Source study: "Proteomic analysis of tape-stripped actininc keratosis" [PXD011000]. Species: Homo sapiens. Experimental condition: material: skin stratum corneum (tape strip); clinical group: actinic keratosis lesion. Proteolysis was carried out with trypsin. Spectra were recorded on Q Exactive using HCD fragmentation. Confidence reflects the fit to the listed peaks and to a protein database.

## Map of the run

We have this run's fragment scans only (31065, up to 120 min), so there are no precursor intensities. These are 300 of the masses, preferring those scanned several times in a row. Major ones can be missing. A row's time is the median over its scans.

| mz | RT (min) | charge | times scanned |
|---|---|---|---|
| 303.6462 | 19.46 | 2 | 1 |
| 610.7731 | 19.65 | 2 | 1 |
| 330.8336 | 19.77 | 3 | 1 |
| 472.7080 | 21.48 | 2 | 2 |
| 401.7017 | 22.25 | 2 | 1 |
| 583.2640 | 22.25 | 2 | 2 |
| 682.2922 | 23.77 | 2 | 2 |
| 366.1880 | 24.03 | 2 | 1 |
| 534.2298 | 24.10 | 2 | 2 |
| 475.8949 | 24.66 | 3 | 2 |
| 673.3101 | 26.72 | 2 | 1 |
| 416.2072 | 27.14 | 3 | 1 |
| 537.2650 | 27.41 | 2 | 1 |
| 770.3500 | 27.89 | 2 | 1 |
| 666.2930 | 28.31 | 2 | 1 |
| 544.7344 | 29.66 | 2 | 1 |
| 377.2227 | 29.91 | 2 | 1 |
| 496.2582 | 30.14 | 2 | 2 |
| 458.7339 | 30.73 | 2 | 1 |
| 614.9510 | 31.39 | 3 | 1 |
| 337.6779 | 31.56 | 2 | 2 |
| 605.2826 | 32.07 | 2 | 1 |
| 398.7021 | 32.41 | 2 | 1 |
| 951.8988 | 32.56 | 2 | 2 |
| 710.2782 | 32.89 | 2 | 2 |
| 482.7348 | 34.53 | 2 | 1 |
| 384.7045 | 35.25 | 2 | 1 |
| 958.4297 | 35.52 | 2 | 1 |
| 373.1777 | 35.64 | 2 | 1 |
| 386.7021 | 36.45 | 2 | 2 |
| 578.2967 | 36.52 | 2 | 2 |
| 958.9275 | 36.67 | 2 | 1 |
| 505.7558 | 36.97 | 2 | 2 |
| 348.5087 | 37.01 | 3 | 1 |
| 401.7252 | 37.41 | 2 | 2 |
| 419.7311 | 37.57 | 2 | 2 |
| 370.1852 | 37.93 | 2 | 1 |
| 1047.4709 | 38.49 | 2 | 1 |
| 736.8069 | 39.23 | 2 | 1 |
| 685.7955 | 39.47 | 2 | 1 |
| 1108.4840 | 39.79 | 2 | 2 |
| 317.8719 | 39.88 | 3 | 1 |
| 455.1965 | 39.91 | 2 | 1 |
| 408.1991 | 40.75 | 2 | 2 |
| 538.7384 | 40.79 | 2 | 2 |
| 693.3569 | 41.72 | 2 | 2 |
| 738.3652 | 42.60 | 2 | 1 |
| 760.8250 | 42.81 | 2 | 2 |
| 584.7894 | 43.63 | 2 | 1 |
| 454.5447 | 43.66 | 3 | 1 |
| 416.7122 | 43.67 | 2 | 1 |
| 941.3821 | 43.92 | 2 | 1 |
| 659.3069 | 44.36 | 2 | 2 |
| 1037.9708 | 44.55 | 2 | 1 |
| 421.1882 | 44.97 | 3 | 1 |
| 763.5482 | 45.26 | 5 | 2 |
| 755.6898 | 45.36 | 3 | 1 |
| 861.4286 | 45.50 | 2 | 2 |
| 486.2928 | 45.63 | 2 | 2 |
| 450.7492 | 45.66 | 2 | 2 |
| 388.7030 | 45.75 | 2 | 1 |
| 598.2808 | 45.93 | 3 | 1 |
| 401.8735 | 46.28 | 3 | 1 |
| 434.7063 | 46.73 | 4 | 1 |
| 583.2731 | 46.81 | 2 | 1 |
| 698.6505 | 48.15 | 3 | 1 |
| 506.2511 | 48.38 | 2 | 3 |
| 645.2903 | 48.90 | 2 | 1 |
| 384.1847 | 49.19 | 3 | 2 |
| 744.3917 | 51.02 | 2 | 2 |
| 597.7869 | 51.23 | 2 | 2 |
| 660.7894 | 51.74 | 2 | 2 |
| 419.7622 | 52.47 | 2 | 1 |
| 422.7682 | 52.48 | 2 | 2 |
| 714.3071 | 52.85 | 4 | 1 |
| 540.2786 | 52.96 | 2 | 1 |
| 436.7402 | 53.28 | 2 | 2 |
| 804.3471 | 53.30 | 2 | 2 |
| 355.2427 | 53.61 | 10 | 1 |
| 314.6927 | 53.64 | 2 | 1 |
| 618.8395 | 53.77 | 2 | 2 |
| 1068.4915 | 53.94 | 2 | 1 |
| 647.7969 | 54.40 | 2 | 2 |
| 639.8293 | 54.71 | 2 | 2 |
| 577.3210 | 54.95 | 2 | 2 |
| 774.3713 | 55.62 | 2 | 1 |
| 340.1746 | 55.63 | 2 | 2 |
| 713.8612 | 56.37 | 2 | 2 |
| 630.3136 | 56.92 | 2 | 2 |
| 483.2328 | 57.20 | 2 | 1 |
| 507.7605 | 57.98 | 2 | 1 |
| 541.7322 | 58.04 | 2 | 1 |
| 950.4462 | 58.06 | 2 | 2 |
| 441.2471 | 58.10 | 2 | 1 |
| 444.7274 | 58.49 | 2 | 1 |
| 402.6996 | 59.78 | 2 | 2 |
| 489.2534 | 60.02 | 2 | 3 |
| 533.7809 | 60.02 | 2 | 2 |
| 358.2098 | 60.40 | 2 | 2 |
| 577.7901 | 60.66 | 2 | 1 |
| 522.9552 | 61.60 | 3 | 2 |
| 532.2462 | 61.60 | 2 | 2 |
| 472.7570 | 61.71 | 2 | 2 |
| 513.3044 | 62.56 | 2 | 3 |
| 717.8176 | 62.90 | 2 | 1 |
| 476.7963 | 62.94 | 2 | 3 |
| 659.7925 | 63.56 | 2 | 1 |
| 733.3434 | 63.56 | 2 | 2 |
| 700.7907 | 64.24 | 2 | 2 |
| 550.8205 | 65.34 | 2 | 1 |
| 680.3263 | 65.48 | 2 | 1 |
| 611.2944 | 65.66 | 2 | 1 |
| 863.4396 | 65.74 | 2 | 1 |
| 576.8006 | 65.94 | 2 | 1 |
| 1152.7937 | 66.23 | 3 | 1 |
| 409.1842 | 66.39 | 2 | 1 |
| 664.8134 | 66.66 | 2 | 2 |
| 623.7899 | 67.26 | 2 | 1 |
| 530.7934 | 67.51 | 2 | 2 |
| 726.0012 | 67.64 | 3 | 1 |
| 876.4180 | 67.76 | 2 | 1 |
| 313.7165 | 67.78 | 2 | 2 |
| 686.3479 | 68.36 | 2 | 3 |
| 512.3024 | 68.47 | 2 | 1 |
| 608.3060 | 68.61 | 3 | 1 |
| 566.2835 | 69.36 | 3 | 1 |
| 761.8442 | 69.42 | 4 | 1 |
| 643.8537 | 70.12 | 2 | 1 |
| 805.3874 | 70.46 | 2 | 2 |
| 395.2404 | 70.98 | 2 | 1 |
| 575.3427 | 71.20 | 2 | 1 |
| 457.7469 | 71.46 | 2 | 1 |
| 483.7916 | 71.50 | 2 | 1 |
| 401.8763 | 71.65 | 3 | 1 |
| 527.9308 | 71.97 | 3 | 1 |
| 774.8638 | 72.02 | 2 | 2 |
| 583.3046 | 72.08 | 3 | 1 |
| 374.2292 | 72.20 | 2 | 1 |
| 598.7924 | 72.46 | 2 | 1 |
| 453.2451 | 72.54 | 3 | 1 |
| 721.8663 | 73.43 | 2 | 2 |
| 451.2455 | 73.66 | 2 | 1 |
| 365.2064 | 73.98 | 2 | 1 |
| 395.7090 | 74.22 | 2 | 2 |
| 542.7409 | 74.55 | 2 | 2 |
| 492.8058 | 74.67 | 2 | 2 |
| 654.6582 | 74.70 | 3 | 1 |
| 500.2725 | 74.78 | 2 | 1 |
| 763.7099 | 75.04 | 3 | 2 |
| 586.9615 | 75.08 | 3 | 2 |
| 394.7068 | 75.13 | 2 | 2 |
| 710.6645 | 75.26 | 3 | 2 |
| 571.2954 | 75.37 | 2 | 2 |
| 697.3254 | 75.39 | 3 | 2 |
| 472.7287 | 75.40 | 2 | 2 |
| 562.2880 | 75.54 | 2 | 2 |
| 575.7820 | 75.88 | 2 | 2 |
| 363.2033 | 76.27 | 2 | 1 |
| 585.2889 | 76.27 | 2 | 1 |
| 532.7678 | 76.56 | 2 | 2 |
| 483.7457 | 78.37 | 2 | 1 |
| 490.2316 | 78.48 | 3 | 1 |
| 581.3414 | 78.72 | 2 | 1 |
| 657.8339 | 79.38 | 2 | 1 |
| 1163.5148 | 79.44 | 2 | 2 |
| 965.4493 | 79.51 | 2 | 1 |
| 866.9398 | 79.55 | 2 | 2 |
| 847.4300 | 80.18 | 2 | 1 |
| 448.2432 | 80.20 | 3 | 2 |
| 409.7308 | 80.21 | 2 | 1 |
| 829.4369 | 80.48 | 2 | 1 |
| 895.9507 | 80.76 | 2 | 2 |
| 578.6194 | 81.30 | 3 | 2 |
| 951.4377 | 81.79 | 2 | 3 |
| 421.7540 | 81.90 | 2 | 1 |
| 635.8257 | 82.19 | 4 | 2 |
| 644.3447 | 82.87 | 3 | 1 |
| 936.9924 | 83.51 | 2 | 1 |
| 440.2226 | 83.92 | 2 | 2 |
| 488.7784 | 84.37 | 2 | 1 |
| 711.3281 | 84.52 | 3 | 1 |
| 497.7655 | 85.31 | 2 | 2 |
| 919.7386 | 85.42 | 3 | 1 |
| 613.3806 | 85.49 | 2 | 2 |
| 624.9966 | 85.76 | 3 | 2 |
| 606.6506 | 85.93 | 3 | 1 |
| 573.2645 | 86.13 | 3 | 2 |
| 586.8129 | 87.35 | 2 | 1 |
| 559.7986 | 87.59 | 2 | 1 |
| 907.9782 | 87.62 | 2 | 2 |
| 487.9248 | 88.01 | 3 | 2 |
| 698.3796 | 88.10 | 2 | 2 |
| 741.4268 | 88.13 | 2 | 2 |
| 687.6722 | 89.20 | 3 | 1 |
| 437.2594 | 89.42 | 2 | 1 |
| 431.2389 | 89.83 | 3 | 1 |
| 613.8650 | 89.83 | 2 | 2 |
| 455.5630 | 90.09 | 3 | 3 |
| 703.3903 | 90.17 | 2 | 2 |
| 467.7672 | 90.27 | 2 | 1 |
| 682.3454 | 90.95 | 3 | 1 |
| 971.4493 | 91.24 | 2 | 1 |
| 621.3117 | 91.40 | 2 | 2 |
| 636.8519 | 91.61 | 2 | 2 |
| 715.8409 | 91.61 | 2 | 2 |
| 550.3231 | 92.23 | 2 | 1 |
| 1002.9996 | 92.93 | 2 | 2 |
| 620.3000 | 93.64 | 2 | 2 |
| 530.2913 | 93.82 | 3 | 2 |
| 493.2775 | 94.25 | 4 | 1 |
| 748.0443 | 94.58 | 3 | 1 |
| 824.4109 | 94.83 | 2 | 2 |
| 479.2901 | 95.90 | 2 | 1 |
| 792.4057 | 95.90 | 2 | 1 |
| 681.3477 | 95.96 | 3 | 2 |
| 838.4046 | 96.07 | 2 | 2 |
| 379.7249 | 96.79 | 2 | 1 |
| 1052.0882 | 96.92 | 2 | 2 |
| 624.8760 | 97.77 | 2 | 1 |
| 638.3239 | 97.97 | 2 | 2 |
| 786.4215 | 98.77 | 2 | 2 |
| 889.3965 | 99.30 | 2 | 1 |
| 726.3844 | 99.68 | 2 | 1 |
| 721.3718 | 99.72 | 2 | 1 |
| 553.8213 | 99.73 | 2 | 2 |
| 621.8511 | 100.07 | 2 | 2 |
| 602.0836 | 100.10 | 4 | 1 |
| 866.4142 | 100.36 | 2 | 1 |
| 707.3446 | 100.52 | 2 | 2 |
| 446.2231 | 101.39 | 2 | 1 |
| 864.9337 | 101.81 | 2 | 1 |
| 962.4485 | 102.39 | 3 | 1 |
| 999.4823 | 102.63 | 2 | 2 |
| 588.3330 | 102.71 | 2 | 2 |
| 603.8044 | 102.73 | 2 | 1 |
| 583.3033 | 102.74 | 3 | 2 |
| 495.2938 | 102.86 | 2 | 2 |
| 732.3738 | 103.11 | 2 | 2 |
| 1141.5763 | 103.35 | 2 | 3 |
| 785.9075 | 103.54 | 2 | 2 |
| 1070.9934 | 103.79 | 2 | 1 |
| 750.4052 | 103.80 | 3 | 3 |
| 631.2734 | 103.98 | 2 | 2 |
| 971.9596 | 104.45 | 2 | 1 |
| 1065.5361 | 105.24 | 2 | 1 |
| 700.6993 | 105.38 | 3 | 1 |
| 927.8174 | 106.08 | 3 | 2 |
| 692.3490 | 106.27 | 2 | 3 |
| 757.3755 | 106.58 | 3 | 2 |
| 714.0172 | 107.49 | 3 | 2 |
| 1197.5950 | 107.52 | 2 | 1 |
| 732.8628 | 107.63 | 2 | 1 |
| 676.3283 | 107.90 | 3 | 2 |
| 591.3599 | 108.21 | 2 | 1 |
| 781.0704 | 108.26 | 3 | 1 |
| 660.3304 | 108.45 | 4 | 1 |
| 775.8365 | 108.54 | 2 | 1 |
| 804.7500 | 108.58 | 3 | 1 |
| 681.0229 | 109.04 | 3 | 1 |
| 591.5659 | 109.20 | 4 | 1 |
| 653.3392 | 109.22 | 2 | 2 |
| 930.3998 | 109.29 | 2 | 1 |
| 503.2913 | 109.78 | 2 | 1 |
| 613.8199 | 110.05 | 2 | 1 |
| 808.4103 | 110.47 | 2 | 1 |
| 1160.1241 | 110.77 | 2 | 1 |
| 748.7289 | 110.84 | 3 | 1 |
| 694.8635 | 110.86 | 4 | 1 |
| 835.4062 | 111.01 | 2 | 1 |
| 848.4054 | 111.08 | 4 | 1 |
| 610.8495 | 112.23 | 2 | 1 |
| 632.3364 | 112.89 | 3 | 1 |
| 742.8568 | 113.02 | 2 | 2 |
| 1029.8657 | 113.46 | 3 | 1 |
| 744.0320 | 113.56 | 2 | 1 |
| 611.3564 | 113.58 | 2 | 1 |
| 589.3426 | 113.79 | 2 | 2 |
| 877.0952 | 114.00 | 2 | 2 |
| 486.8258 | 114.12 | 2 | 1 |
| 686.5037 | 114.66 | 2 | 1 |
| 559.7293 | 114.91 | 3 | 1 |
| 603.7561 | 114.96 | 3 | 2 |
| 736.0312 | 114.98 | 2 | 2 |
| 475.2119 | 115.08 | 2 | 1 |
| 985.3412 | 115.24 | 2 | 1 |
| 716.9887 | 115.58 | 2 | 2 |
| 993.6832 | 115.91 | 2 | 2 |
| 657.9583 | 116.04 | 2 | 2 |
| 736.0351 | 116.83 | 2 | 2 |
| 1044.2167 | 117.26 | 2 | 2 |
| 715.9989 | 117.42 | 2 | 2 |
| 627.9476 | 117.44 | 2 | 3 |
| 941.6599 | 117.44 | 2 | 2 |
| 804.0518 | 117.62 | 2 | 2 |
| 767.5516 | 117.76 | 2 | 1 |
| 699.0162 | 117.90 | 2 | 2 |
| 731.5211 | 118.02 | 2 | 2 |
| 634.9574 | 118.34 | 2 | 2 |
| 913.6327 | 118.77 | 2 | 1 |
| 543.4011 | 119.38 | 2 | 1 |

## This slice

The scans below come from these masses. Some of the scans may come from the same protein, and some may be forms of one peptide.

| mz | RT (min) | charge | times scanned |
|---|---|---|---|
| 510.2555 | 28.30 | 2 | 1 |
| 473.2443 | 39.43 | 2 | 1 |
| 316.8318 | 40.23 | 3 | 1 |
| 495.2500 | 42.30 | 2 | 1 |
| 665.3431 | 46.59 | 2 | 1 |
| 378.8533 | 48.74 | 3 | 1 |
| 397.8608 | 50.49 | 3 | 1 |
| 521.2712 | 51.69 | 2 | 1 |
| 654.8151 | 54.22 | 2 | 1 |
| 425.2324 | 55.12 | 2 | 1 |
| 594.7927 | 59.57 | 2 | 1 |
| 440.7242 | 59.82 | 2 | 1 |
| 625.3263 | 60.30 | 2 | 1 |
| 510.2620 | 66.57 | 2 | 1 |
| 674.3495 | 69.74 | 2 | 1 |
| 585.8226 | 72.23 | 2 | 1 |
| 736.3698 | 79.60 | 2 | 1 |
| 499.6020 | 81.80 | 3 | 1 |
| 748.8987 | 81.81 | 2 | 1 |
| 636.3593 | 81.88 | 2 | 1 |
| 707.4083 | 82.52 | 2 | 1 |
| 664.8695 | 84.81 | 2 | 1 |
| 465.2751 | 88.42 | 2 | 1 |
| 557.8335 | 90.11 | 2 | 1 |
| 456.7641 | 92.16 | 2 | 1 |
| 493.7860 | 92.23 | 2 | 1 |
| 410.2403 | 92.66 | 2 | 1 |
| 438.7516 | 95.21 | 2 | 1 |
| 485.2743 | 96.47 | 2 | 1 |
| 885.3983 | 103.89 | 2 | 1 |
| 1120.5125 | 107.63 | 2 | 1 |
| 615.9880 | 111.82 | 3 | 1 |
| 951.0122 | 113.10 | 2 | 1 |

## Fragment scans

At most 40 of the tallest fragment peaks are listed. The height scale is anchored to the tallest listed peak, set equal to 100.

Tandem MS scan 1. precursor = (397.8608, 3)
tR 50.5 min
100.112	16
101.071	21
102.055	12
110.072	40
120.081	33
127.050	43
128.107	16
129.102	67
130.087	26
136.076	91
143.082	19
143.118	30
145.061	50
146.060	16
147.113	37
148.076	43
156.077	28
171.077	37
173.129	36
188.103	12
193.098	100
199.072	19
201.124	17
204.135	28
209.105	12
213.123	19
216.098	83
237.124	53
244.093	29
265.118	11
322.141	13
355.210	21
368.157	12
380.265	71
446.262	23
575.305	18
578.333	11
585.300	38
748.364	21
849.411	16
Top hit: [+57.0215]-DAVTYTEHAK
Confidence in the match: likely
Competing matches: n/a
From: Histone H4 (H4C1, P62805), if the peptide is right
Matched peaks:
imm. Y 136.076
a2+ 216.098
y1-H2O+ 129.102
a1+ 145.061
imm. H 110.072
y5+ 585.300
y1+ 147.113
b2+ 244.093
y1-NH3+ 130.087
y6+ 748.364
y3+ 355.210
y2-NH3+ 201.124
y7+ 849.411
internal-TEH 368.157
imm. E 102.055

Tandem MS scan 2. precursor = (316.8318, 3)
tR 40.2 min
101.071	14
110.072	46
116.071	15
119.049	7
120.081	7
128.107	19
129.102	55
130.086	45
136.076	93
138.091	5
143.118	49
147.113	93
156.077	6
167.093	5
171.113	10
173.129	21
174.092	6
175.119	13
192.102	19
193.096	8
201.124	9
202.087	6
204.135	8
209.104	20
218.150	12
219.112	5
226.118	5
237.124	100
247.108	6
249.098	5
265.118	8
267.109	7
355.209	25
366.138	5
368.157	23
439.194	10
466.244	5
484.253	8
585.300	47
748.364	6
Top hit: VTYTEHAK
Confidence in the match: confident
Competing matches: n/a
From: Histone H4 (H4C1, P62805)
Matched peaks:
internal-TY-CO 237.124
y1+ 147.113
imm. Y 136.076
y1-H2O+ 129.102
y5+ 585.300
imm. H 110.072
y1-NH3+ 130.086
y3+ 355.209
internal-TEH 368.157
a2+ 173.129
internal-HA 209.104
y2+ 218.150
internal-TEHA 439.194
b2+ 201.124
y4+ 484.253
internal-TY 265.118
internal-EH 267.109
y6+ 748.364
internal-TY-H2O 247.108
internal-EH-H2O 249.098
y4-H2O+ 466.244

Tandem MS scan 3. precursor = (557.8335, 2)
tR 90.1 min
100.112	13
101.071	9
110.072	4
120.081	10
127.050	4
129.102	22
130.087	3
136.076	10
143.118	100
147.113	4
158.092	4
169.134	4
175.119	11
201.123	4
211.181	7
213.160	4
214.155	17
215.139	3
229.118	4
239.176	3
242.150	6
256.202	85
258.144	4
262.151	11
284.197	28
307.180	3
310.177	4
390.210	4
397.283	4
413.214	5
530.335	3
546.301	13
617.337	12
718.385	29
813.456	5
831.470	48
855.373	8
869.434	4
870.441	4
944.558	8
Top hit: [+57.0215]-LLLTAGVSAGR
Confidence in the match: likely
Competing matches: n/a
From: Chitinase-3-like protein 2 (CHI3L2, Q15782), if the peptide is right
Matched peaks:
a1+ 143.118
a2+ 256.202
y9+ 831.470
y8+ 718.385
b2+ 284.197
y6+ 546.301
y7+ 617.337
y1+ 175.119
y10+ 944.558
y9-H2O+ 813.456
y1-NH3+ 158.092
b3+ 397.283
y4+ 390.210
internal-VSA 258.144
internal-LT 215.139

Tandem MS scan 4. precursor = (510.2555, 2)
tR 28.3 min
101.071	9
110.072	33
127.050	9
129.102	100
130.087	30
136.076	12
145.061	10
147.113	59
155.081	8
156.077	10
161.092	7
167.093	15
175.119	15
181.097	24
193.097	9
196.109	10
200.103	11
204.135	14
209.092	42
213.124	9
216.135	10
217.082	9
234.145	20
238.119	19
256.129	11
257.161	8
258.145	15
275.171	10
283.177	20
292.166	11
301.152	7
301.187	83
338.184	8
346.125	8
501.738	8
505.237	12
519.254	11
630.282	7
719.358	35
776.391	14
Top hit: [+57.0215]-DKSEEVQK
Confidence in the match: unlikely
Competing matches: n/a
From: Desmoplakin (DSP, P15924), if the peptide is right
Matched peaks:
y1-H2O+ 129.102
y1+ 147.113
y6+ 719.358
y1-NH3+ 130.087
y2-NH3+ 258.145
a1+ 145.061
y2+ 275.171
imm. Q 101.071
p-NH3++ 501.738
y2-H2O+ 257.161
internal-SEE 346.125
b2+ 301.152

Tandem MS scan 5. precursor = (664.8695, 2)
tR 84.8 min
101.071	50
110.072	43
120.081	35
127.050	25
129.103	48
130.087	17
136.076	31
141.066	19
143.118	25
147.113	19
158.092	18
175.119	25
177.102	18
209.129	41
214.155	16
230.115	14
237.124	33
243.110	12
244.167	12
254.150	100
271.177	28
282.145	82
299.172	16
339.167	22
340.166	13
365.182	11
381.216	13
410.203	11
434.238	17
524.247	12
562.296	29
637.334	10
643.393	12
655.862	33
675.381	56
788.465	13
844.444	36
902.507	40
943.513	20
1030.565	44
Top hit: unidentified

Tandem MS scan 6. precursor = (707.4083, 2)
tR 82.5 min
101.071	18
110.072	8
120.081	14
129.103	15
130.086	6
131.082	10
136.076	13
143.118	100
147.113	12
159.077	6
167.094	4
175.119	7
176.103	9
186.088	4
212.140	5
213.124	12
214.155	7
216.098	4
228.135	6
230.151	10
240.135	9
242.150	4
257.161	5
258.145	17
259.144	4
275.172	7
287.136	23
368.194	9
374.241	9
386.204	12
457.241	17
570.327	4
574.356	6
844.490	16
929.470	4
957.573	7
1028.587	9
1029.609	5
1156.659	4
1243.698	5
Top hit: [+57.0215]-LSQALGNVTVVQK
Confidence in the match: probable
Competing matches: n/a
From: ATP-dependent (S)-NAD(P)H-hydrate dehydratase (NAXD, Q8IW45)
Matched peaks:
a1+ 143.118
internal-SQA 287.136
imm. Q 101.071
b2+ 258.145
b4+ 457.241
y8+ 844.490
y1-H2O+ 129.103
b3+ 386.204
y1+ 147.113
a2+ 230.151
y3+ 374.241
b3-H2O+ 368.194
b2-H2O+ 240.135
y2+ 275.172
y9+ 957.573
internal-VQ 228.135
y1-NH3+ 130.086
y5+ 574.356
y2-H2O+ 257.161
y12+ 1243.698
internal-SQ 216.098
internal-ALG 242.150
b5+ 570.327

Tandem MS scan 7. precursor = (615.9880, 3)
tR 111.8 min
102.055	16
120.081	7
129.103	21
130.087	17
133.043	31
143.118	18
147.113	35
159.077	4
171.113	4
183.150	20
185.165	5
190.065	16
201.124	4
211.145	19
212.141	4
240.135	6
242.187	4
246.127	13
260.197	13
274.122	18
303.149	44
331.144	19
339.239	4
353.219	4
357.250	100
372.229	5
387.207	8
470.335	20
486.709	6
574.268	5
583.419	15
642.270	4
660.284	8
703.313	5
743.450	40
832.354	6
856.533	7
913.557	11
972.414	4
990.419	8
Top hit: [+57.0215]-C[+57.0215]IKDEETGLC[+57.0215]LLPLK
Confidence in the match: likely
Competing matches: n/a
From: Desmoplakin (DSP, P15924), if the peptide is right
Matched peaks:
y3+ 357.250
a2+ 303.149
y6+ 743.450
y1+ 147.113
imm. C(cam) 133.043
y1-H2O+ 129.103
internal-LP-CO 183.150
y4+ 470.335
b2+ 331.144
internal-LP 211.145
internal-GL-CO 143.118
internal-LC[+57.0215] 274.122
y1-NH3+ 130.087
a1+ 190.065
imm. E 102.055
y5+ 583.419
y2+ 260.197
internal-LC[+57.0215]-CO 246.127
y8+ 913.557
internal-LC[+57.0215]L 387.207
b8+ 990.419
y7+ 856.533
b8-H2O++ 486.709
b6+ 832.354
b4+ 574.268
b5+ 703.313
y6++ 372.229
internal-GL 171.113
internal-TG 159.077
b8-H2O+ 972.414
y2-H2O+ 242.187
y3-H2O+ 339.239

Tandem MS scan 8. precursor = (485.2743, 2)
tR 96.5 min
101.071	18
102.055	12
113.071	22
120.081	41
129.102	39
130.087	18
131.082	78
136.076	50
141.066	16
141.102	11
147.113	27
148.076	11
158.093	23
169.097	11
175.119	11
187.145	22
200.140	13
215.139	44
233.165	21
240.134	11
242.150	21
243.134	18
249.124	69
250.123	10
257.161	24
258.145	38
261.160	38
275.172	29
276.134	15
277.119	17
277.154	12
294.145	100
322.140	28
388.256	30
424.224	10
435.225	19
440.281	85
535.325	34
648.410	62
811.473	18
Top hit: [+57.0215]-TYLFLQK
Confidence in the match: probable
Competing matches: n/a
From: Serpin B13 (SERPINB13, Q9UIV8)
Matched peaks:
a2+ 294.145
a1+ 131.082
y5+ 648.410
imm. Y 136.076
imm. F 120.081
y1-H2O+ 129.102
internal-LF 261.160
y2-NH3+ 258.145
y4+ 535.325
y3+ 388.256
y2+ 275.172
b2+ 322.140
y1+ 147.113
y2-H2O+ 257.161
internal-LQ 242.150
internal-LF-CO 233.165
b3+ 435.225
y1-NH3+ 130.087
y6+ 811.473
imm. Q 101.071
internal-YL 277.154
internal-YLF 424.224

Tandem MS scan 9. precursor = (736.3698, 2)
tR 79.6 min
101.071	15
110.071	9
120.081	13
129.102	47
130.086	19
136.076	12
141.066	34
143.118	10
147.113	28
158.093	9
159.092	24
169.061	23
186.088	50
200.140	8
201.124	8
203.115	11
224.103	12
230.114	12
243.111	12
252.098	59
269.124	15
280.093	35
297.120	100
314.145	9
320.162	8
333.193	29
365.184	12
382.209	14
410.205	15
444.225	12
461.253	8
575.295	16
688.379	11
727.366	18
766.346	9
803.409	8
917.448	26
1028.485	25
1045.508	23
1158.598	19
Top hit: [+57.0215]-QQIQNDLNQWK
Confidence in the match: likely
Competing matches: n/a
From: Desmoplakin (DSP, P15924), if the peptide is right
Matched peaks:
b2-NH3+ 297.120
b1+ 186.088
y1-H2O+ 129.102
y2+ 333.193
y1+ 147.113
y7+ 917.448
y8-NH3+ 1028.485
imm. W 159.092
y8+ 1045.508
y1-NH3+ 130.086
y9+ 1158.598
p-H2O++ 727.366
y4+ 575.295
b3-NH3+ 410.205
imm. Q 101.071
y3-NH3+ 444.225
internal-QN 243.111
y5+ 688.379
b6-H2O+ 766.346
b2+ 314.145
a1+ 158.093
y6+ 803.409
y3+ 461.253

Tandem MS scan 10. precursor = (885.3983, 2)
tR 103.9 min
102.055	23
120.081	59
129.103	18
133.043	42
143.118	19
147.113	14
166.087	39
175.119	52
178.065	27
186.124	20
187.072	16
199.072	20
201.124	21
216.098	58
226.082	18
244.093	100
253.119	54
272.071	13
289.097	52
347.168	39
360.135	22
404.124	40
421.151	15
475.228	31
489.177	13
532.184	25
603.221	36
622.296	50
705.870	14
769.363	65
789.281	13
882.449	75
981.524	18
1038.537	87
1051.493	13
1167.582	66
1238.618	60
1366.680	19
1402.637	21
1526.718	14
Top hit: [+57.0215]-GEC[+57.0215]QAEGVLFFQGDR
Confidence in the match: likely
Competing matches: n/a
From: Hemopexin (HPX, P02790), if the peptide is right
Matched peaks:
b2+ 244.093
y9+ 1038.537
y7+ 882.449
y10+ 1167.582
y6+ 769.363
y11+ 1238.618
imm. F 120.081
a2+ 216.098
internal-C[+57.0215]Q 289.097
y1+ 175.119
y5+ 622.296
imm. C(cam) 133.043
b3+ 404.124
y3+ 347.168
b5+ 603.221
y4+ 475.228
b4+ 532.184
imm. E 102.055
internal-C[+57.0215]QA 360.135
y12+ 1366.680
b2-H2O+ 226.082
y8+ 981.524
internal-EG 187.072
y13+ 1526.718
b7+ 789.281
internal-EC[+57.0215]QA 489.177

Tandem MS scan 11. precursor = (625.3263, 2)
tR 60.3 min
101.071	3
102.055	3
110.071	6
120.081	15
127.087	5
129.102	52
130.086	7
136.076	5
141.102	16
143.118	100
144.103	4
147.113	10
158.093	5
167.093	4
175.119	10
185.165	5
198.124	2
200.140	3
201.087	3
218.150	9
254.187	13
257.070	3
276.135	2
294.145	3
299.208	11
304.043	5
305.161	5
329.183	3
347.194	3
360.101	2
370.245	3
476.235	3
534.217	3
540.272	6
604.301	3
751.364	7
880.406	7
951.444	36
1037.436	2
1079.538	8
Top hit: [+57.0215]-LKAEFQEEAK
Confidence in the match: probable
Competing matches: n/a
From: Desmoplakin (DSP, P15924)
Matched peaks:
a1+ 143.118
y1-H2O+ 129.102
y8+ 951.444
imm. F 120.081
b2+ 299.208
y1+ 147.113
y2+ 218.150
y9+ 1079.538
y7+ 880.406
y1-NH3+ 130.086
y6+ 751.364
y9++ 540.272
y3-H2O+ 329.183
y4+ 476.235
imm. E 102.055
y2-H2O+ 200.140
y3+ 347.194
b3+ 370.245
internal-EFQE 534.217
internal-AE 201.087
y5+ 604.301
imm. Q 101.071
internal-FQ 276.135

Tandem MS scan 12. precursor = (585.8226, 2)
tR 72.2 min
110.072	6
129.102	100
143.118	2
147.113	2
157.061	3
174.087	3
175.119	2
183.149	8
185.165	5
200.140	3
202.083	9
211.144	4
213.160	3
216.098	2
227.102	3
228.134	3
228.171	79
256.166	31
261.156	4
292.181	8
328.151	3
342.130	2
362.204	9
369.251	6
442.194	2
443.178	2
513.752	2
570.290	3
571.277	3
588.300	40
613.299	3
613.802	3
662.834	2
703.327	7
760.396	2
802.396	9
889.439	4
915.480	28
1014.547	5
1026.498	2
Top hit: [+57.0215]-VVIVDPETNK
Confidence in the match: probable
Competing matches: n/a
From: Desmoplakin (DSP, P15924)
Matched peaks:
a1+ 129.102
a2+ 228.171
y5+ 588.300
b2+ 256.166
y8+ 915.480
y7+ 802.396
y3+ 362.204
y6+ 703.327
b3+ 369.251
internal-VI-CO 185.165
y9+ 1014.547
y2+ 261.156
internal-PE 227.102
y5-H2O+ 570.290
y5-NH3+ 571.277
internal-PET 328.151
internal-VI 213.160
internal-DPET 443.178
y1+ 147.113
internal-DPE 342.130
internal-TN 216.098
internal-PETN 442.194

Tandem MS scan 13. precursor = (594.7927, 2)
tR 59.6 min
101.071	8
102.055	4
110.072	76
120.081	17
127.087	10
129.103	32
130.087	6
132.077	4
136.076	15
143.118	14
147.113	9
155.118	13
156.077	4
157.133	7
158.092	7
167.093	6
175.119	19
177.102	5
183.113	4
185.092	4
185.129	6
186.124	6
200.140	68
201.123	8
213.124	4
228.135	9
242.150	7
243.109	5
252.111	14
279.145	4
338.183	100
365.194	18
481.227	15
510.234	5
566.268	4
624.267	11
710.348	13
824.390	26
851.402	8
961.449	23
Top hit: [+57.0215]-GIHNSIGDYR
Confidence in the match: likely
Competing matches: n/a
From: Desmoplakin (DSP, P15924), if the peptide is right
Matched peaks:
y2+ 338.183
imm. H 110.072
a2+ 200.140
y7+ 824.390
y8+ 961.449
y1+ 175.119
b3+ 365.194
imm. Y 136.076
y8++ 481.227
internal-HN 252.111
y6+ 710.348
b2+ 228.135
b8+ 851.402
internal-SI 201.123
y1-NH3+ 158.092
y4+ 510.234
internal-SI-H2O 183.113
b5+ 566.268

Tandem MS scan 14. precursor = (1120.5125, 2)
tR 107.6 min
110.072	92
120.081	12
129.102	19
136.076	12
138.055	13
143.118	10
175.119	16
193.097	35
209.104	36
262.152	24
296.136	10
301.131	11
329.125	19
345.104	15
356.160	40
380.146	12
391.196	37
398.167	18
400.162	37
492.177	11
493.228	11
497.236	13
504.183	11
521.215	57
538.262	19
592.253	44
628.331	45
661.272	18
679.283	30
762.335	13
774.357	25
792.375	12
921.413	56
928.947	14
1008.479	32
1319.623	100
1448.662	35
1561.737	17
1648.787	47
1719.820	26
Top hit: [+57.0215]-YYHASLEPVDFVNAADESR
Confidence in the match: possible
Competing matches: n/a
From: Serpin B13 (SERPINB13, Q9UIV8), if the peptide is right
Matched peaks:
y12+ 1319.623
imm. H 110.072
b3+ 521.215
b7+ 921.413
y15+ 1648.787
b4+ 592.253
a2+ 356.160
y3+ 391.196
internal-HA 209.104
a1+ 193.097
y13+ 1448.662
y9+ 1008.479
b5+ 679.283
y16+ 1719.820
b6-H2O+ 774.357
y2+ 262.152
b5-H2O+ 661.272
y14+ 1561.737
y1+ 175.119
y17++ 928.947
y7+ 762.335
b6+ 792.375
imm. Y 136.076
imm. F 120.081
a3+ 493.228
internal-YH 301.131
internal-HAS 296.136

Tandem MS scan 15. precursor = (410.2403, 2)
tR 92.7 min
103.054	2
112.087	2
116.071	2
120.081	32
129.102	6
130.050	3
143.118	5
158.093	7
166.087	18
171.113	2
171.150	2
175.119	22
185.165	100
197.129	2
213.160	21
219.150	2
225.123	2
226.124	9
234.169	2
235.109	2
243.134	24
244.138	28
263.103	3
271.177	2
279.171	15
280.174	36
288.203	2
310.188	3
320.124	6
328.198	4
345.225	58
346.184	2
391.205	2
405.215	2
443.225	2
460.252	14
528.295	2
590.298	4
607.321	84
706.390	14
Top hit: LVFDGLR
Confidence in the match: confident
Competing matches: n/a
From: Desmoplakin (DSP, P15924)
Matched peaks:
a2+ 185.165
y5+ 607.321
y3+ 345.225
imm. F 120.081
y1+ 175.119
b2+ 213.160
y6+ 706.390
y4+ 460.252
y1-NH3+ 158.093
internal-FDG 320.124
internal-GL-CO 143.118
y3-NH3+ 328.198
y5-NH3+ 590.298
internal-FD 263.103
y2+ 288.203
internal-GL 171.113
internal-FD-CO 235.109
y4-NH3+ 443.225
imm. R-NH3 112.087
y2-NH3+ 271.177

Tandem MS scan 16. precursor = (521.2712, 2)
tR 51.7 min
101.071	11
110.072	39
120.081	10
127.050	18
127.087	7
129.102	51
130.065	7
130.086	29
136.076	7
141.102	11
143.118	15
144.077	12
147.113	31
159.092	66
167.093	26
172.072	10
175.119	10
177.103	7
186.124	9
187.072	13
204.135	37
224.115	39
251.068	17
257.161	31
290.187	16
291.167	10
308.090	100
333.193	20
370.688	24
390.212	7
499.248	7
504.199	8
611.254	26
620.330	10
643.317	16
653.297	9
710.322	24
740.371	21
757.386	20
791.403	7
Top hit: [+57.0215]-NLHSEISGK
Confidence in the match: probable
Competing matches: n/a
From: Desmoplakin (DSP, P15924)
Matched peaks:
y1-H2O+ 129.102
imm. H 110.072
y2+ 204.135
a2+ 257.161
y1+ 147.113
y1-NH3+ 130.086
y7+ 757.386
a1+ 144.077
y3+ 291.167
b1+ 172.072
y6+ 620.330
y2-H2O+ 186.124

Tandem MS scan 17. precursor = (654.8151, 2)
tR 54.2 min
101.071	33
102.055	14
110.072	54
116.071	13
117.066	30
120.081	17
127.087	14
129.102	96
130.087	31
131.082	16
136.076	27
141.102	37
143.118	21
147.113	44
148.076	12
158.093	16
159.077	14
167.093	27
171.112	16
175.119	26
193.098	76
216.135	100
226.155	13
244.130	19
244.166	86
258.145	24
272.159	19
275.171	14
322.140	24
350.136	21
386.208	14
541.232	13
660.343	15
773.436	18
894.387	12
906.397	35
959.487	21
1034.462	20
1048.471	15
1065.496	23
Top hit: [+57.0215]-SVEDRFDQQK
Confidence in the match: unlikely
Competing matches: n/a
From: Desmoplakin (DSP, P15924), if the peptide is right
Matched peaks:
a2+ 216.135
y1-H2O+ 129.102
y1+ 147.113
b7+ 906.397
imm. Q 101.071
y1-NH3+ 130.087
a1+ 117.066
y2-NH3+ 258.145
y8+ 1065.496
b8+ 1034.462
b2+ 244.130
imm. F 120.081
y8-NH3+ 1048.471
imm. E 102.055
y3-NH3+ 386.208
y2+ 275.171

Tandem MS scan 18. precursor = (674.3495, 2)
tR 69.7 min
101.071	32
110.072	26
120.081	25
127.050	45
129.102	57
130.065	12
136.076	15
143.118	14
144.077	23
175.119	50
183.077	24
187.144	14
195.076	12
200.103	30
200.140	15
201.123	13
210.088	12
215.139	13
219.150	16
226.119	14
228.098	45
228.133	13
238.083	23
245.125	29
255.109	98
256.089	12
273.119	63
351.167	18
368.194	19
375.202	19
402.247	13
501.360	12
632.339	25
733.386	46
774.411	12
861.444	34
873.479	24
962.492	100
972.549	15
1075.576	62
Top hit: [+57.0215]-NTLTQTTENLR
Confidence in the match: likely
Competing matches: n/a
From: Desmoplakin (DSP, P15924), if the peptide is right
Matched peaks:
y8+ 962.492
b2-H2O+ 255.109
b2+ 273.119
y9+ 1075.576
y1+ 175.119
y6+ 733.386
y7+ 861.444
imm. Q 101.071
a2+ 245.125
y5+ 632.339
a1+ 144.077
b3-H2O+ 368.194
internal-NL-CO 200.140
internal-TL-CO 187.144
internal-NL 228.133
y3+ 402.247
internal-TL 215.139

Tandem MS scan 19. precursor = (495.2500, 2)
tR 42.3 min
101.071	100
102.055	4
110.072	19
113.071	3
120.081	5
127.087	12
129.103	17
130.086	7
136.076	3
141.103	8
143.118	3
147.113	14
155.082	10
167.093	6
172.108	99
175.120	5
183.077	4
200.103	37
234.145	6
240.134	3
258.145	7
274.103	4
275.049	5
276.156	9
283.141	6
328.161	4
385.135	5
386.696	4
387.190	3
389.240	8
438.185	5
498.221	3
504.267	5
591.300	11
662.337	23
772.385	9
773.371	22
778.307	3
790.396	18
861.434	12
Top hit: [+57.0215]-AAQASDLEK
Confidence in the match: likely
Competing matches: n/a
From: Transaldolase (TALDO1, P37837), if the peptide is right
Matched peaks:
a1+ 101.071
a2+ 172.108
b2+ 200.103
y6+ 662.337
y7-NH3+ 773.371
y7+ 790.396
y1-H2O+ 129.103
y1+ 147.113
y8+ 861.434
y5+ 591.300
y2+ 276.156
y7-H2O+ 772.385
y3+ 389.240
y2-H2O+ 258.145
y1-NH3+ 130.086
y4+ 504.267
b3+ 328.161
imm. E 102.055
y7-H2O++ 386.696
internal-ASD 274.103
y7-NH3++ 387.190

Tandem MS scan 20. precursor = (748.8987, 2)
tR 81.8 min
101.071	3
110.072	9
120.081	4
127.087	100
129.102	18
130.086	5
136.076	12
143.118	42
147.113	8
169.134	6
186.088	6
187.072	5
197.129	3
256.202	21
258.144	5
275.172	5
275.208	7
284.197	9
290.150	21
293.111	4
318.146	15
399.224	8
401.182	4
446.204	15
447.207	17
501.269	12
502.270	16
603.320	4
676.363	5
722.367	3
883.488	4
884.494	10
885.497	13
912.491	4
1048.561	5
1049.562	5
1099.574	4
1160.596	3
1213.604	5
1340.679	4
Top hit: [+57.0215]-ILDWHVANTDKK
Confidence in the match: likely
Competing matches: n/a
From: Transaldolase (TALDO1, P37837), if the peptide is right
Matched peaks:
a1+ 143.118
a2+ 256.202
y1-H2O+ 129.102
b2+ 284.197
imm. H 110.072
y1+ 147.113
b3+ 399.224
y2+ 275.208
y10+ 1213.604
y1-NH3+ 130.086
y6+ 676.363
y8+ 912.491
b5+ 722.367

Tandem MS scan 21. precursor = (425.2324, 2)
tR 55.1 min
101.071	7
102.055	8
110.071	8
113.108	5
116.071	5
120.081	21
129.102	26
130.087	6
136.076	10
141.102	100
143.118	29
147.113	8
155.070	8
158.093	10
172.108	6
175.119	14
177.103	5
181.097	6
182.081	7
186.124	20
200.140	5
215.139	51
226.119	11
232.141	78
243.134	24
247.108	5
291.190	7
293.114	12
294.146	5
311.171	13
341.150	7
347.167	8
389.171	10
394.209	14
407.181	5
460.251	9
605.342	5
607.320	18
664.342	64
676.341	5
Top hit: [+57.0215]-KGFIDGR
Confidence in the match: probable
Competing matches: n/a
From: Desmoplakin (DSP, P15924)
Matched peaks:
y2+ 232.141
y6+ 664.342
imm. F 120.081
b1+ 186.124
y5+ 607.320
y1+ 175.119
b2-NH3+ 226.119
y1-NH3+ 158.093
y4+ 460.251
y3+ 347.167

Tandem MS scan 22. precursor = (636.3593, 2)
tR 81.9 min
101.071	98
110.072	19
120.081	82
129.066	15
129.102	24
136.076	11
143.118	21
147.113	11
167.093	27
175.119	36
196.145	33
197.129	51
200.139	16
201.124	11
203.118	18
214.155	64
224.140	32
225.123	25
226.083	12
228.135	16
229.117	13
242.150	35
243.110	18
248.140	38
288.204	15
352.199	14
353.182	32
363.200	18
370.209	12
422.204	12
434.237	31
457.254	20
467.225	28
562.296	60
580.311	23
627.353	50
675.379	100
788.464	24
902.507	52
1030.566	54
Top hit: QLQNIIQATSR
Confidence in the match: confident
Competing matches: n/a
From: Desmoplakin (DSP, P15924)
Matched peaks:
y6+ 675.379
a1+ 101.071
a2+ 214.155
y5+ 562.296
y9+ 1030.566
y8+ 902.507
p-H2O++ 627.353
y1+ 175.119
b2+ 242.150
b3-NH3+ 353.182
b2-H2O+ 224.140
y4+ 434.237
b4-NH3+ 467.225
b2-NH3+ 225.123
y7+ 788.464
b5-NH3+ 580.311
y3+ 363.200
internal-QN 243.110
internal-NI-CO 200.139
internal-NI 228.135
b3-H2O+ 352.199
b3+ 370.209

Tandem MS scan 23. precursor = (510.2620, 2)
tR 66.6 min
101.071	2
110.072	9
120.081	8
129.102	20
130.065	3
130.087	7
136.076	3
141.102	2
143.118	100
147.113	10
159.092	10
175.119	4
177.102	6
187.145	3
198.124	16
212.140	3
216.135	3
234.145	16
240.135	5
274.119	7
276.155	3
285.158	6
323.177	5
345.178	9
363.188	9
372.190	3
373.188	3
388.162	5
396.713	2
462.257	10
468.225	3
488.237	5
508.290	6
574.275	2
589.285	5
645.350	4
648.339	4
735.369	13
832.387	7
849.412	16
Top hit: [+57.0215]-INSWVESK
Confidence in the match: probable
Competing matches: n/a
From: Serpin B13 (SERPINB13, Q9UIV8)
Matched peaks:
a1+ 143.118
y1-H2O+ 129.102
y2+ 234.145
y7+ 849.412
y6+ 735.369
imm. W 159.092
y1+ 147.113
y4+ 462.257
y3+ 363.188
y3-H2O+ 345.178
y1-NH3+ 130.087
y7-NH3+ 832.387
internal-SW 274.119
b2+ 285.158
internal-NSW 388.162
y5+ 648.339
y2-H2O+ 216.135
b3+ 372.190
internal-SWV 373.188

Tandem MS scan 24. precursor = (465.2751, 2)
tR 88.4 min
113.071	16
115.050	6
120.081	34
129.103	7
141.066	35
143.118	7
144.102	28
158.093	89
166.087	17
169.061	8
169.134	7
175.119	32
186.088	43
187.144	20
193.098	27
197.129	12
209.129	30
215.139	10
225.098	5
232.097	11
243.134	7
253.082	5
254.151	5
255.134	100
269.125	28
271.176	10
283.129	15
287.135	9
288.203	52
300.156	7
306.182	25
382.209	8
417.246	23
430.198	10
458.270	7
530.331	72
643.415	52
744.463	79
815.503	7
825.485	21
Top hit: NATILELR
Confidence in the match: confident
Competing matches: n/a
From: Desmoplakin (DSP, P15924)
Matched peaks:
a2+ 158.093
y6+ 744.463
y4+ 530.331
y5+ 643.415
y2+ 288.203
b2+ 186.088
y1+ 175.119
b3-H2O+ 269.125
y3+ 417.246
internal-TI-CO 187.144
internal-TI-H2O 197.129
internal-TI 215.139
y2-NH3+ 271.176
b3+ 287.135
b4-H2O+ 382.209
b2-NH3+ 169.061
internal-LE 243.134
y7+ 815.503

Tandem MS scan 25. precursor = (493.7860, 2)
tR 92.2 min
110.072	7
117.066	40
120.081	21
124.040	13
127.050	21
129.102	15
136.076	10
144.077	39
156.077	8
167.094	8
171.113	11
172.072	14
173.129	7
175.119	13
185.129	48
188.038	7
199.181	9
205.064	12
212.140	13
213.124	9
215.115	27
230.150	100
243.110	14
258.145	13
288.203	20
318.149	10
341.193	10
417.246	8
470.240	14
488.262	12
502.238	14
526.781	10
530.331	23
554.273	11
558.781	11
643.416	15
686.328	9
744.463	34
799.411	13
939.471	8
Relative to scan 24, this peptide measures about 57.02 Da heavier. The peaks in common include scan 24's y1+, y2+, y3+, y4+, y5+ and y6+. Moved by the same mass: scan 24's b2+ to 243.110.
Top hit: [+57.0215]-NATILELR
Confidence in the match: probable
Competing matches: n/a
From: Desmoplakin (DSP, P15924)
Matched peaks:
a1+ 144.077
y6+ 744.463
a2+ 215.115
y4+ 530.331
y2+ 288.203
y5+ 643.416
b2+ 243.110
b1+ 172.072
y1+ 175.119
y3+ 417.246

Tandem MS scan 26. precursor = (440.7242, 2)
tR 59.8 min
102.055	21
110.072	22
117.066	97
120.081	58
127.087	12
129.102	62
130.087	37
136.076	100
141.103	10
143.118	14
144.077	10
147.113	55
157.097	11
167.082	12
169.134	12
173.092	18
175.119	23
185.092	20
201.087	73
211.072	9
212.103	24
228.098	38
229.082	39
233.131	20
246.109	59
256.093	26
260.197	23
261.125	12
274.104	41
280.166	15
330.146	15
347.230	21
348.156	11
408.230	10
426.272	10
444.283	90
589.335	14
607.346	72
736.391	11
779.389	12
Top hit: [+57.0215]-SEYPSIK
Confidence in the match: probable
Competing matches: n/a
From: NPC intracellular cholesterol transporter 2 (NPC2, P61916)
Matched peaks:
imm. Y 136.076
a1+ 117.066
y4+ 444.283
y5+ 607.346
y1-H2O+ 129.102
a2+ 246.109
y1+ 147.113
b2+ 274.104
y1-NH3+ 130.087
b2-H2O+ 256.093
y2+ 260.197
imm. E 102.055
y3+ 347.230
internal-YP-CO 233.131
internal-PS 185.092
internal-YPS-H2O 330.146
y5-H2O+ 589.335
internal-PS-H2O 167.082
internal-YP 261.125
internal-PS-CO 157.097
y6+ 736.391
internal-YPS 348.156
y4-H2O+ 426.272

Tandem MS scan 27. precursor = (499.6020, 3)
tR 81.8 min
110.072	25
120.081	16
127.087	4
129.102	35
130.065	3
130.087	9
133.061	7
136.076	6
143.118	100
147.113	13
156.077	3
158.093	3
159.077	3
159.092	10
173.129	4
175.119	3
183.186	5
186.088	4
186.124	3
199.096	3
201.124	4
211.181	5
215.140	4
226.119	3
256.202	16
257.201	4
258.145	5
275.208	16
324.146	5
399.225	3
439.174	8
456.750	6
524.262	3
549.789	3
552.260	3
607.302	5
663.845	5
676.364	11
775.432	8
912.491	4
Top hit: [+57.0215]-ILDWHVANTDKK
Confidence in the match: probable
Competing matches: n/a
From: Transaldolase (TALDO1, P37837)
Matched peaks:
a1+ 143.118
y1-H2O+ 129.102
imm. H 110.072
a2+ 256.202
y2+ 275.208
y1+ 147.113
y6+ 676.364
imm. W 159.092
y1-NH3+ 130.087
y7+ 775.432
internal-DWH 439.174
y8++ 456.750
y10++ 607.302
internal-WH 324.146
y11++ 663.845
y8+ 912.491
internal-AN 186.088
b3+ 399.225
internal-AN-CO 158.093
y9++ 549.789
internal-LDWH 552.260

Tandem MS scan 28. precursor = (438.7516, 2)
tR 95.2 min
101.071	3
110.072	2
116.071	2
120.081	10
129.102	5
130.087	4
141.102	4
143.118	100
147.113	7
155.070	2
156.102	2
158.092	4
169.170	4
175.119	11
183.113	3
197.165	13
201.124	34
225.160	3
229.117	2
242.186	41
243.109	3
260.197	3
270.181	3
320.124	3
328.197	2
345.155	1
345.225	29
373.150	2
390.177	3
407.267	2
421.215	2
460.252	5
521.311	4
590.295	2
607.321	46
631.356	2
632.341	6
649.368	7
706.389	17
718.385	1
Against scan 15, this peptide measures about 57.02 Da heavier. Shared peaks include scan 15's y1+, y3+, y4+, y5+ and y6+. Shifted by that mass: that scan's b2+ to 270.181.
Top hit: [+57.0215]-LVFDGLR
Confidence in the match: probable
Competing matches: n/a
From: Desmoplakin (DSP, P15924)
Matched peaks:
a1+ 143.118
y5+ 607.321
a2+ 242.186
y3+ 345.225
y6+ 706.389
y1+ 175.119
imm. F 120.081
y4+ 460.252
y1-NH3+ 158.092
b2+ 270.181
internal-FDG 320.124
y5-NH3+ 590.295
y3-NH3+ 328.197

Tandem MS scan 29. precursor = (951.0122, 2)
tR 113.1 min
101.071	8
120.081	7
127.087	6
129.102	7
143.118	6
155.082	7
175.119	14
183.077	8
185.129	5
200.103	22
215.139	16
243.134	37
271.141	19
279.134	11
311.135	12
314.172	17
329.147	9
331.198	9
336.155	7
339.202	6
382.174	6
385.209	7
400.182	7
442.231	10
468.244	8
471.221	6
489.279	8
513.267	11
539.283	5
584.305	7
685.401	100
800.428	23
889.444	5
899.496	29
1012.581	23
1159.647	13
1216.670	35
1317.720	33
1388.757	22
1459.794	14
Top hit: LEAQAATGFIVDPVSNLR
Confidence in the match: confident
Competing matches: n/a
From: Desmoplakin (DSP, P15924)
Matched peaks:
y6+ 685.401
b2+ 243.134
y11+ 1216.670
y12+ 1317.720
y8+ 899.496
y7+ 800.428
y9+ 1012.581
internal-AQ 200.103
y13+ 1388.757
internal-AQA 271.141
b3+ 314.172
a2+ 215.139
y14+ 1459.794
y1+ 175.119
y10+ 1159.647
internal-EAQ-H2O 311.135
b5+ 513.267
b4+ 442.231
internal-EAQ 329.147
y4+ 489.279
imm. Q 101.071
imm. F 120.081
internal-EAQA 400.182
b6+ 584.305
b9+ 889.444

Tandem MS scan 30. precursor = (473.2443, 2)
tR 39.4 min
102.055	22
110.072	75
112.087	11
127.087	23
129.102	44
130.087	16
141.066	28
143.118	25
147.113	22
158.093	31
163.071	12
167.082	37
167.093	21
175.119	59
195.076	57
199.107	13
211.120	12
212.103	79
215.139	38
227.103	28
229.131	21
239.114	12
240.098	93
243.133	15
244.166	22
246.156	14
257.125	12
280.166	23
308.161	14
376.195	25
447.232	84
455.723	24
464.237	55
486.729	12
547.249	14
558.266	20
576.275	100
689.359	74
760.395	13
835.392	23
Top hit: [+57.0215]-QALEASNR
Confidence in the match: likely
Competing matches: n/a
From: Desmoplakin (DSP, P15924), if the peptide is right
Matched peaks:
y5+ 576.275
b2-NH3+ 240.098
y4+ 447.232
y6+ 689.359
y1+ 175.119
p-H2O++ 464.237
internal-LE-CO 215.139
a1+ 158.093
y3+ 376.195
imm. E 102.055
a2+ 229.131
y5-H2O+ 558.266
internal-LE 243.133
y7+ 760.395
b2+ 257.125
b2-H2O+ 239.114
imm. R-NH3 112.087

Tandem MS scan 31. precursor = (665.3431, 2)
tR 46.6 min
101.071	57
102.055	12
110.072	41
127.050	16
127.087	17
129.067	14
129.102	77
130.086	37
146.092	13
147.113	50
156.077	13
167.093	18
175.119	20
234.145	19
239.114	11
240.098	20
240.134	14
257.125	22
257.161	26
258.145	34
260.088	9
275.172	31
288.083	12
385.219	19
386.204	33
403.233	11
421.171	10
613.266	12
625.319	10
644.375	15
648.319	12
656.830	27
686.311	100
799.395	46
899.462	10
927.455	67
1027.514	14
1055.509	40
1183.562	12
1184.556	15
Top hit: [+57.0215]-RVEEDIQQQK
Confidence in the match: possible
Competing matches: RVEE[+57.0215]DIQQQK - unlikely; RVE[+57.0215]EDIQQQK - unlikely; RVEED[+57.0215]IQQQK - unlikely
Localization is not certain.
From: Desmoplakin (DSP, P15924), if the peptide is right
Matched peaks, assuming the first:
b5+ 686.311
y1-H2O+ 129.102
b7+ 927.455
imm. Q 101.071
y1+ 147.113
b6+ 799.395
b8+ 1055.509
y1-NH3+ 130.086
y2-NH3+ 258.145
y3-NH3+ 386.204
y2+ 275.172
p-NH3++ 656.830
y2-H2O+ 257.161
internal-QQ 257.125
y3-H2O+ 385.219
y5+ 644.375
b9+ 13C 1184.556
a8+ 1027.514
b9+ 1183.562
imm. E 102.055
y3+ 403.233
a7+ 899.462

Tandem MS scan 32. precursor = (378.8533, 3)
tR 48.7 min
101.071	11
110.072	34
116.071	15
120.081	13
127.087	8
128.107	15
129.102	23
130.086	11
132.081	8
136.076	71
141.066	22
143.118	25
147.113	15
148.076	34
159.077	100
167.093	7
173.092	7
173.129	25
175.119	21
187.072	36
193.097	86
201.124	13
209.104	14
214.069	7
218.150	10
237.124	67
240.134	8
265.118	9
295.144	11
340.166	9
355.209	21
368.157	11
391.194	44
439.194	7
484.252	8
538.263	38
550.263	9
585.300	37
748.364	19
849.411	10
Against scan 2, this peptide measures about 186.06 Da heavier. The peaks in common include scan 2's y1+, y2+, y3+, y4+, y5+ and y6+.
Top hit: DAVTYTEHAK
Confidence in the match: confident
Competing matches: n/a
From: Histone H4 (H4C1, P62805)
Matched peaks:
a2+ 159.077
imm. Y 136.076
internal-TY-CO 237.124
y5+ 585.300
b2+ 187.072
imm. H 110.072
y1-H2O+ 129.102
y3+ 355.209
y6+ 748.364
y1+ 147.113
internal-HA 209.104
y2-NH3+ 201.124
y1-NH3+ 130.086
internal-TEH 368.157
y7+ 849.411
y2+ 218.150
internal-TY 265.118
y4+ 484.252
internal-TEHA 439.194

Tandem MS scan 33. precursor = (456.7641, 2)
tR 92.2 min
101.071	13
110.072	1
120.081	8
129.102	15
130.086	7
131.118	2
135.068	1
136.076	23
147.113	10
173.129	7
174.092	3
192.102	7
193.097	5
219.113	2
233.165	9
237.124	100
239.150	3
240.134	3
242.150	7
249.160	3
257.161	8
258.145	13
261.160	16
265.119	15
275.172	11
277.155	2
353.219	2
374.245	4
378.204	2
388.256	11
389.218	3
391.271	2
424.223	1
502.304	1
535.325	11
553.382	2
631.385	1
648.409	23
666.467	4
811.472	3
Compared with scan 8, the neutral mass is about 57.02 Da lighter. Recurring here: scan 8's y1+, y2+, y3+, y4+, y5+ and y6+. Shifted by that mass: scan 8's b2+ to 265.119, b3+ to 378.204.
Top hit: TYLFLQK
Confidence in the match: confident
Competing matches: n/a
From: Serpin B13 (SERPINB13, Q9UIV8)
Matched peaks:
a2+ 237.124
y5+ 648.409
imm. Y 136.076
internal-LF 261.160
b2+ 265.119
y1-H2O+ 129.102
imm. Q 101.071
y2-NH3+ 258.145
y4+ 535.325
y2+ 275.172
y3+ 388.256
y1+ 147.113
internal-LF-CO 233.165
y2-H2O+ 257.161
imm. F 120.081
internal-LQ 242.150
y1-NH3+ 130.086
internal-LFL 374.245
internal-YL-CO 249.160
y6+ 811.472
internal-FLQ 389.218
internal-YL 277.155
b3+ 378.204
internal-YLF 424.223
internal-LFLQ 502.304
y5-NH3+ 631.385

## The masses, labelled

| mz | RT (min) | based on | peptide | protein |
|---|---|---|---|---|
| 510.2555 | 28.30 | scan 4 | [+57.0215]-DKSEEVQK (only a guess) | DSP, if the peptide is right |
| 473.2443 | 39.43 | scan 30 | [+57.0215]-QALEASNR (uncertain) | DSP, if the peptide is right |
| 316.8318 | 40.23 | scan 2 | VTYTEHAK | H4C1 |
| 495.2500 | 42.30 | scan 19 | [+57.0215]-AAQASDLEK (uncertain) | TALDO1, if the peptide is right |
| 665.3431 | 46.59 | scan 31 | [+57.0215]-RVEEDIQQQK (uncertain) | DSP, if the peptide is right |
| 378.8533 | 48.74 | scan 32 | DAVTYTEHAK | H4C1 |
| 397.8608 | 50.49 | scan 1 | [+57.0215]-DAVTYTEHAK (uncertain) | H4C1, if the peptide is right |
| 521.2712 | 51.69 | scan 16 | [+57.0215]-NLHSEISGK | DSP |
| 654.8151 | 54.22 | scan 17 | [+57.0215]-SVEDRFDQQK (only a guess) | DSP, if the peptide is right |
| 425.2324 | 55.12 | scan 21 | [+57.0215]-KGFIDGR | DSP |
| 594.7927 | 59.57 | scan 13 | [+57.0215]-GIHNSIGDYR (uncertain) | DSP, if the peptide is right |
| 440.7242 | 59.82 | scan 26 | [+57.0215]-SEYPSIK | NPC2 |
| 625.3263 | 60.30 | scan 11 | [+57.0215]-LKAEFQEEAK | DSP |
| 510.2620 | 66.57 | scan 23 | [+57.0215]-INSWVESK | SERPINB13 |
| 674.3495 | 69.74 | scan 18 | [+57.0215]-NTLTQTTENLR (uncertain) | DSP, if the peptide is right |
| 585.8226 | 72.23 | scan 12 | [+57.0215]-VVIVDPETNK | DSP |
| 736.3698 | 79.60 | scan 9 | [+57.0215]-QQIQNDLNQWK (uncertain) | DSP, if the peptide is right |
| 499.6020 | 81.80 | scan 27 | [+57.0215]-ILDWHVANTDKK | TALDO1 |
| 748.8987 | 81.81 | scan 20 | [+57.0215]-ILDWHVANTDKK (uncertain) | TALDO1, if the peptide is right |
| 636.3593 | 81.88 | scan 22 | QLQNIIQATSR | DSP |
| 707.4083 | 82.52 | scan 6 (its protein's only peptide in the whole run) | [+57.0215]-LSQALGNVTVVQK | NAXD (rests on one peptide) |
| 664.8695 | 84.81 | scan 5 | unknown | - |
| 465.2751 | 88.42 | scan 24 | NATILELR | DSP |
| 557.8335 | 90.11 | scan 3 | [+57.0215]-LLLTAGVSAGR (uncertain) | CHI3L2, if the peptide is right |
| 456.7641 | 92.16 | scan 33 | TYLFLQK | SERPINB13 |
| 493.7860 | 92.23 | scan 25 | [+57.0215]-NATILELR | DSP |
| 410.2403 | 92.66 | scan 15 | LVFDGLR | DSP |
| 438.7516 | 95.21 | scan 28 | [+57.0215]-LVFDGLR | DSP |
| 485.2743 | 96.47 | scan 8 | [+57.0215]-TYLFLQK | SERPINB13 |
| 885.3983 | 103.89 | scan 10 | [+57.0215]-GEC[+57.0215]QAEGVLFFQGDR (uncertain) | HPX, if the peptide is right |
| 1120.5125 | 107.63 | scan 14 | [+57.0215]-YYHASLEPVDFVNAADESR (only a guess) | SERPINB13, if the peptide is right |
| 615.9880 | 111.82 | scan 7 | [+57.0215]-C[+57.0215]IKDEETGLC[+57.0215]LLPLK (uncertain) | DSP, if the peptide is right |
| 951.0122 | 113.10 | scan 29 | LEAQAATGFIVDPVSNLR | DSP |

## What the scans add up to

- Scans 2 and 32: 2 peptides of Histone H4 (H4C1, P62805). These scans cover residues 69-78 of its 103 residues. Scan 1 may belong here too.
- Scans 8, 23 and 33: 2 peptides of Serpin B13 (SERPINB13, Q9UIV8). These scans cover residues 113-119 and 148-155 of its 391 residues. Scan 14 may belong here too.
- Scans 11, 12, 15, 16, 21, 22, 24, 25, 28 and 29: 8 peptides of Desmoplakin (DSP, P15924). These scans cover residues 271-281, 932-940, 1330-1339, 1746-1753, 1966-1972, 2292-2309, 2466-2475 and 2753-2759 of its 2871 residues. Scans 4, 7, 9, 13, 17, 18, 30 and 31 may belong here too.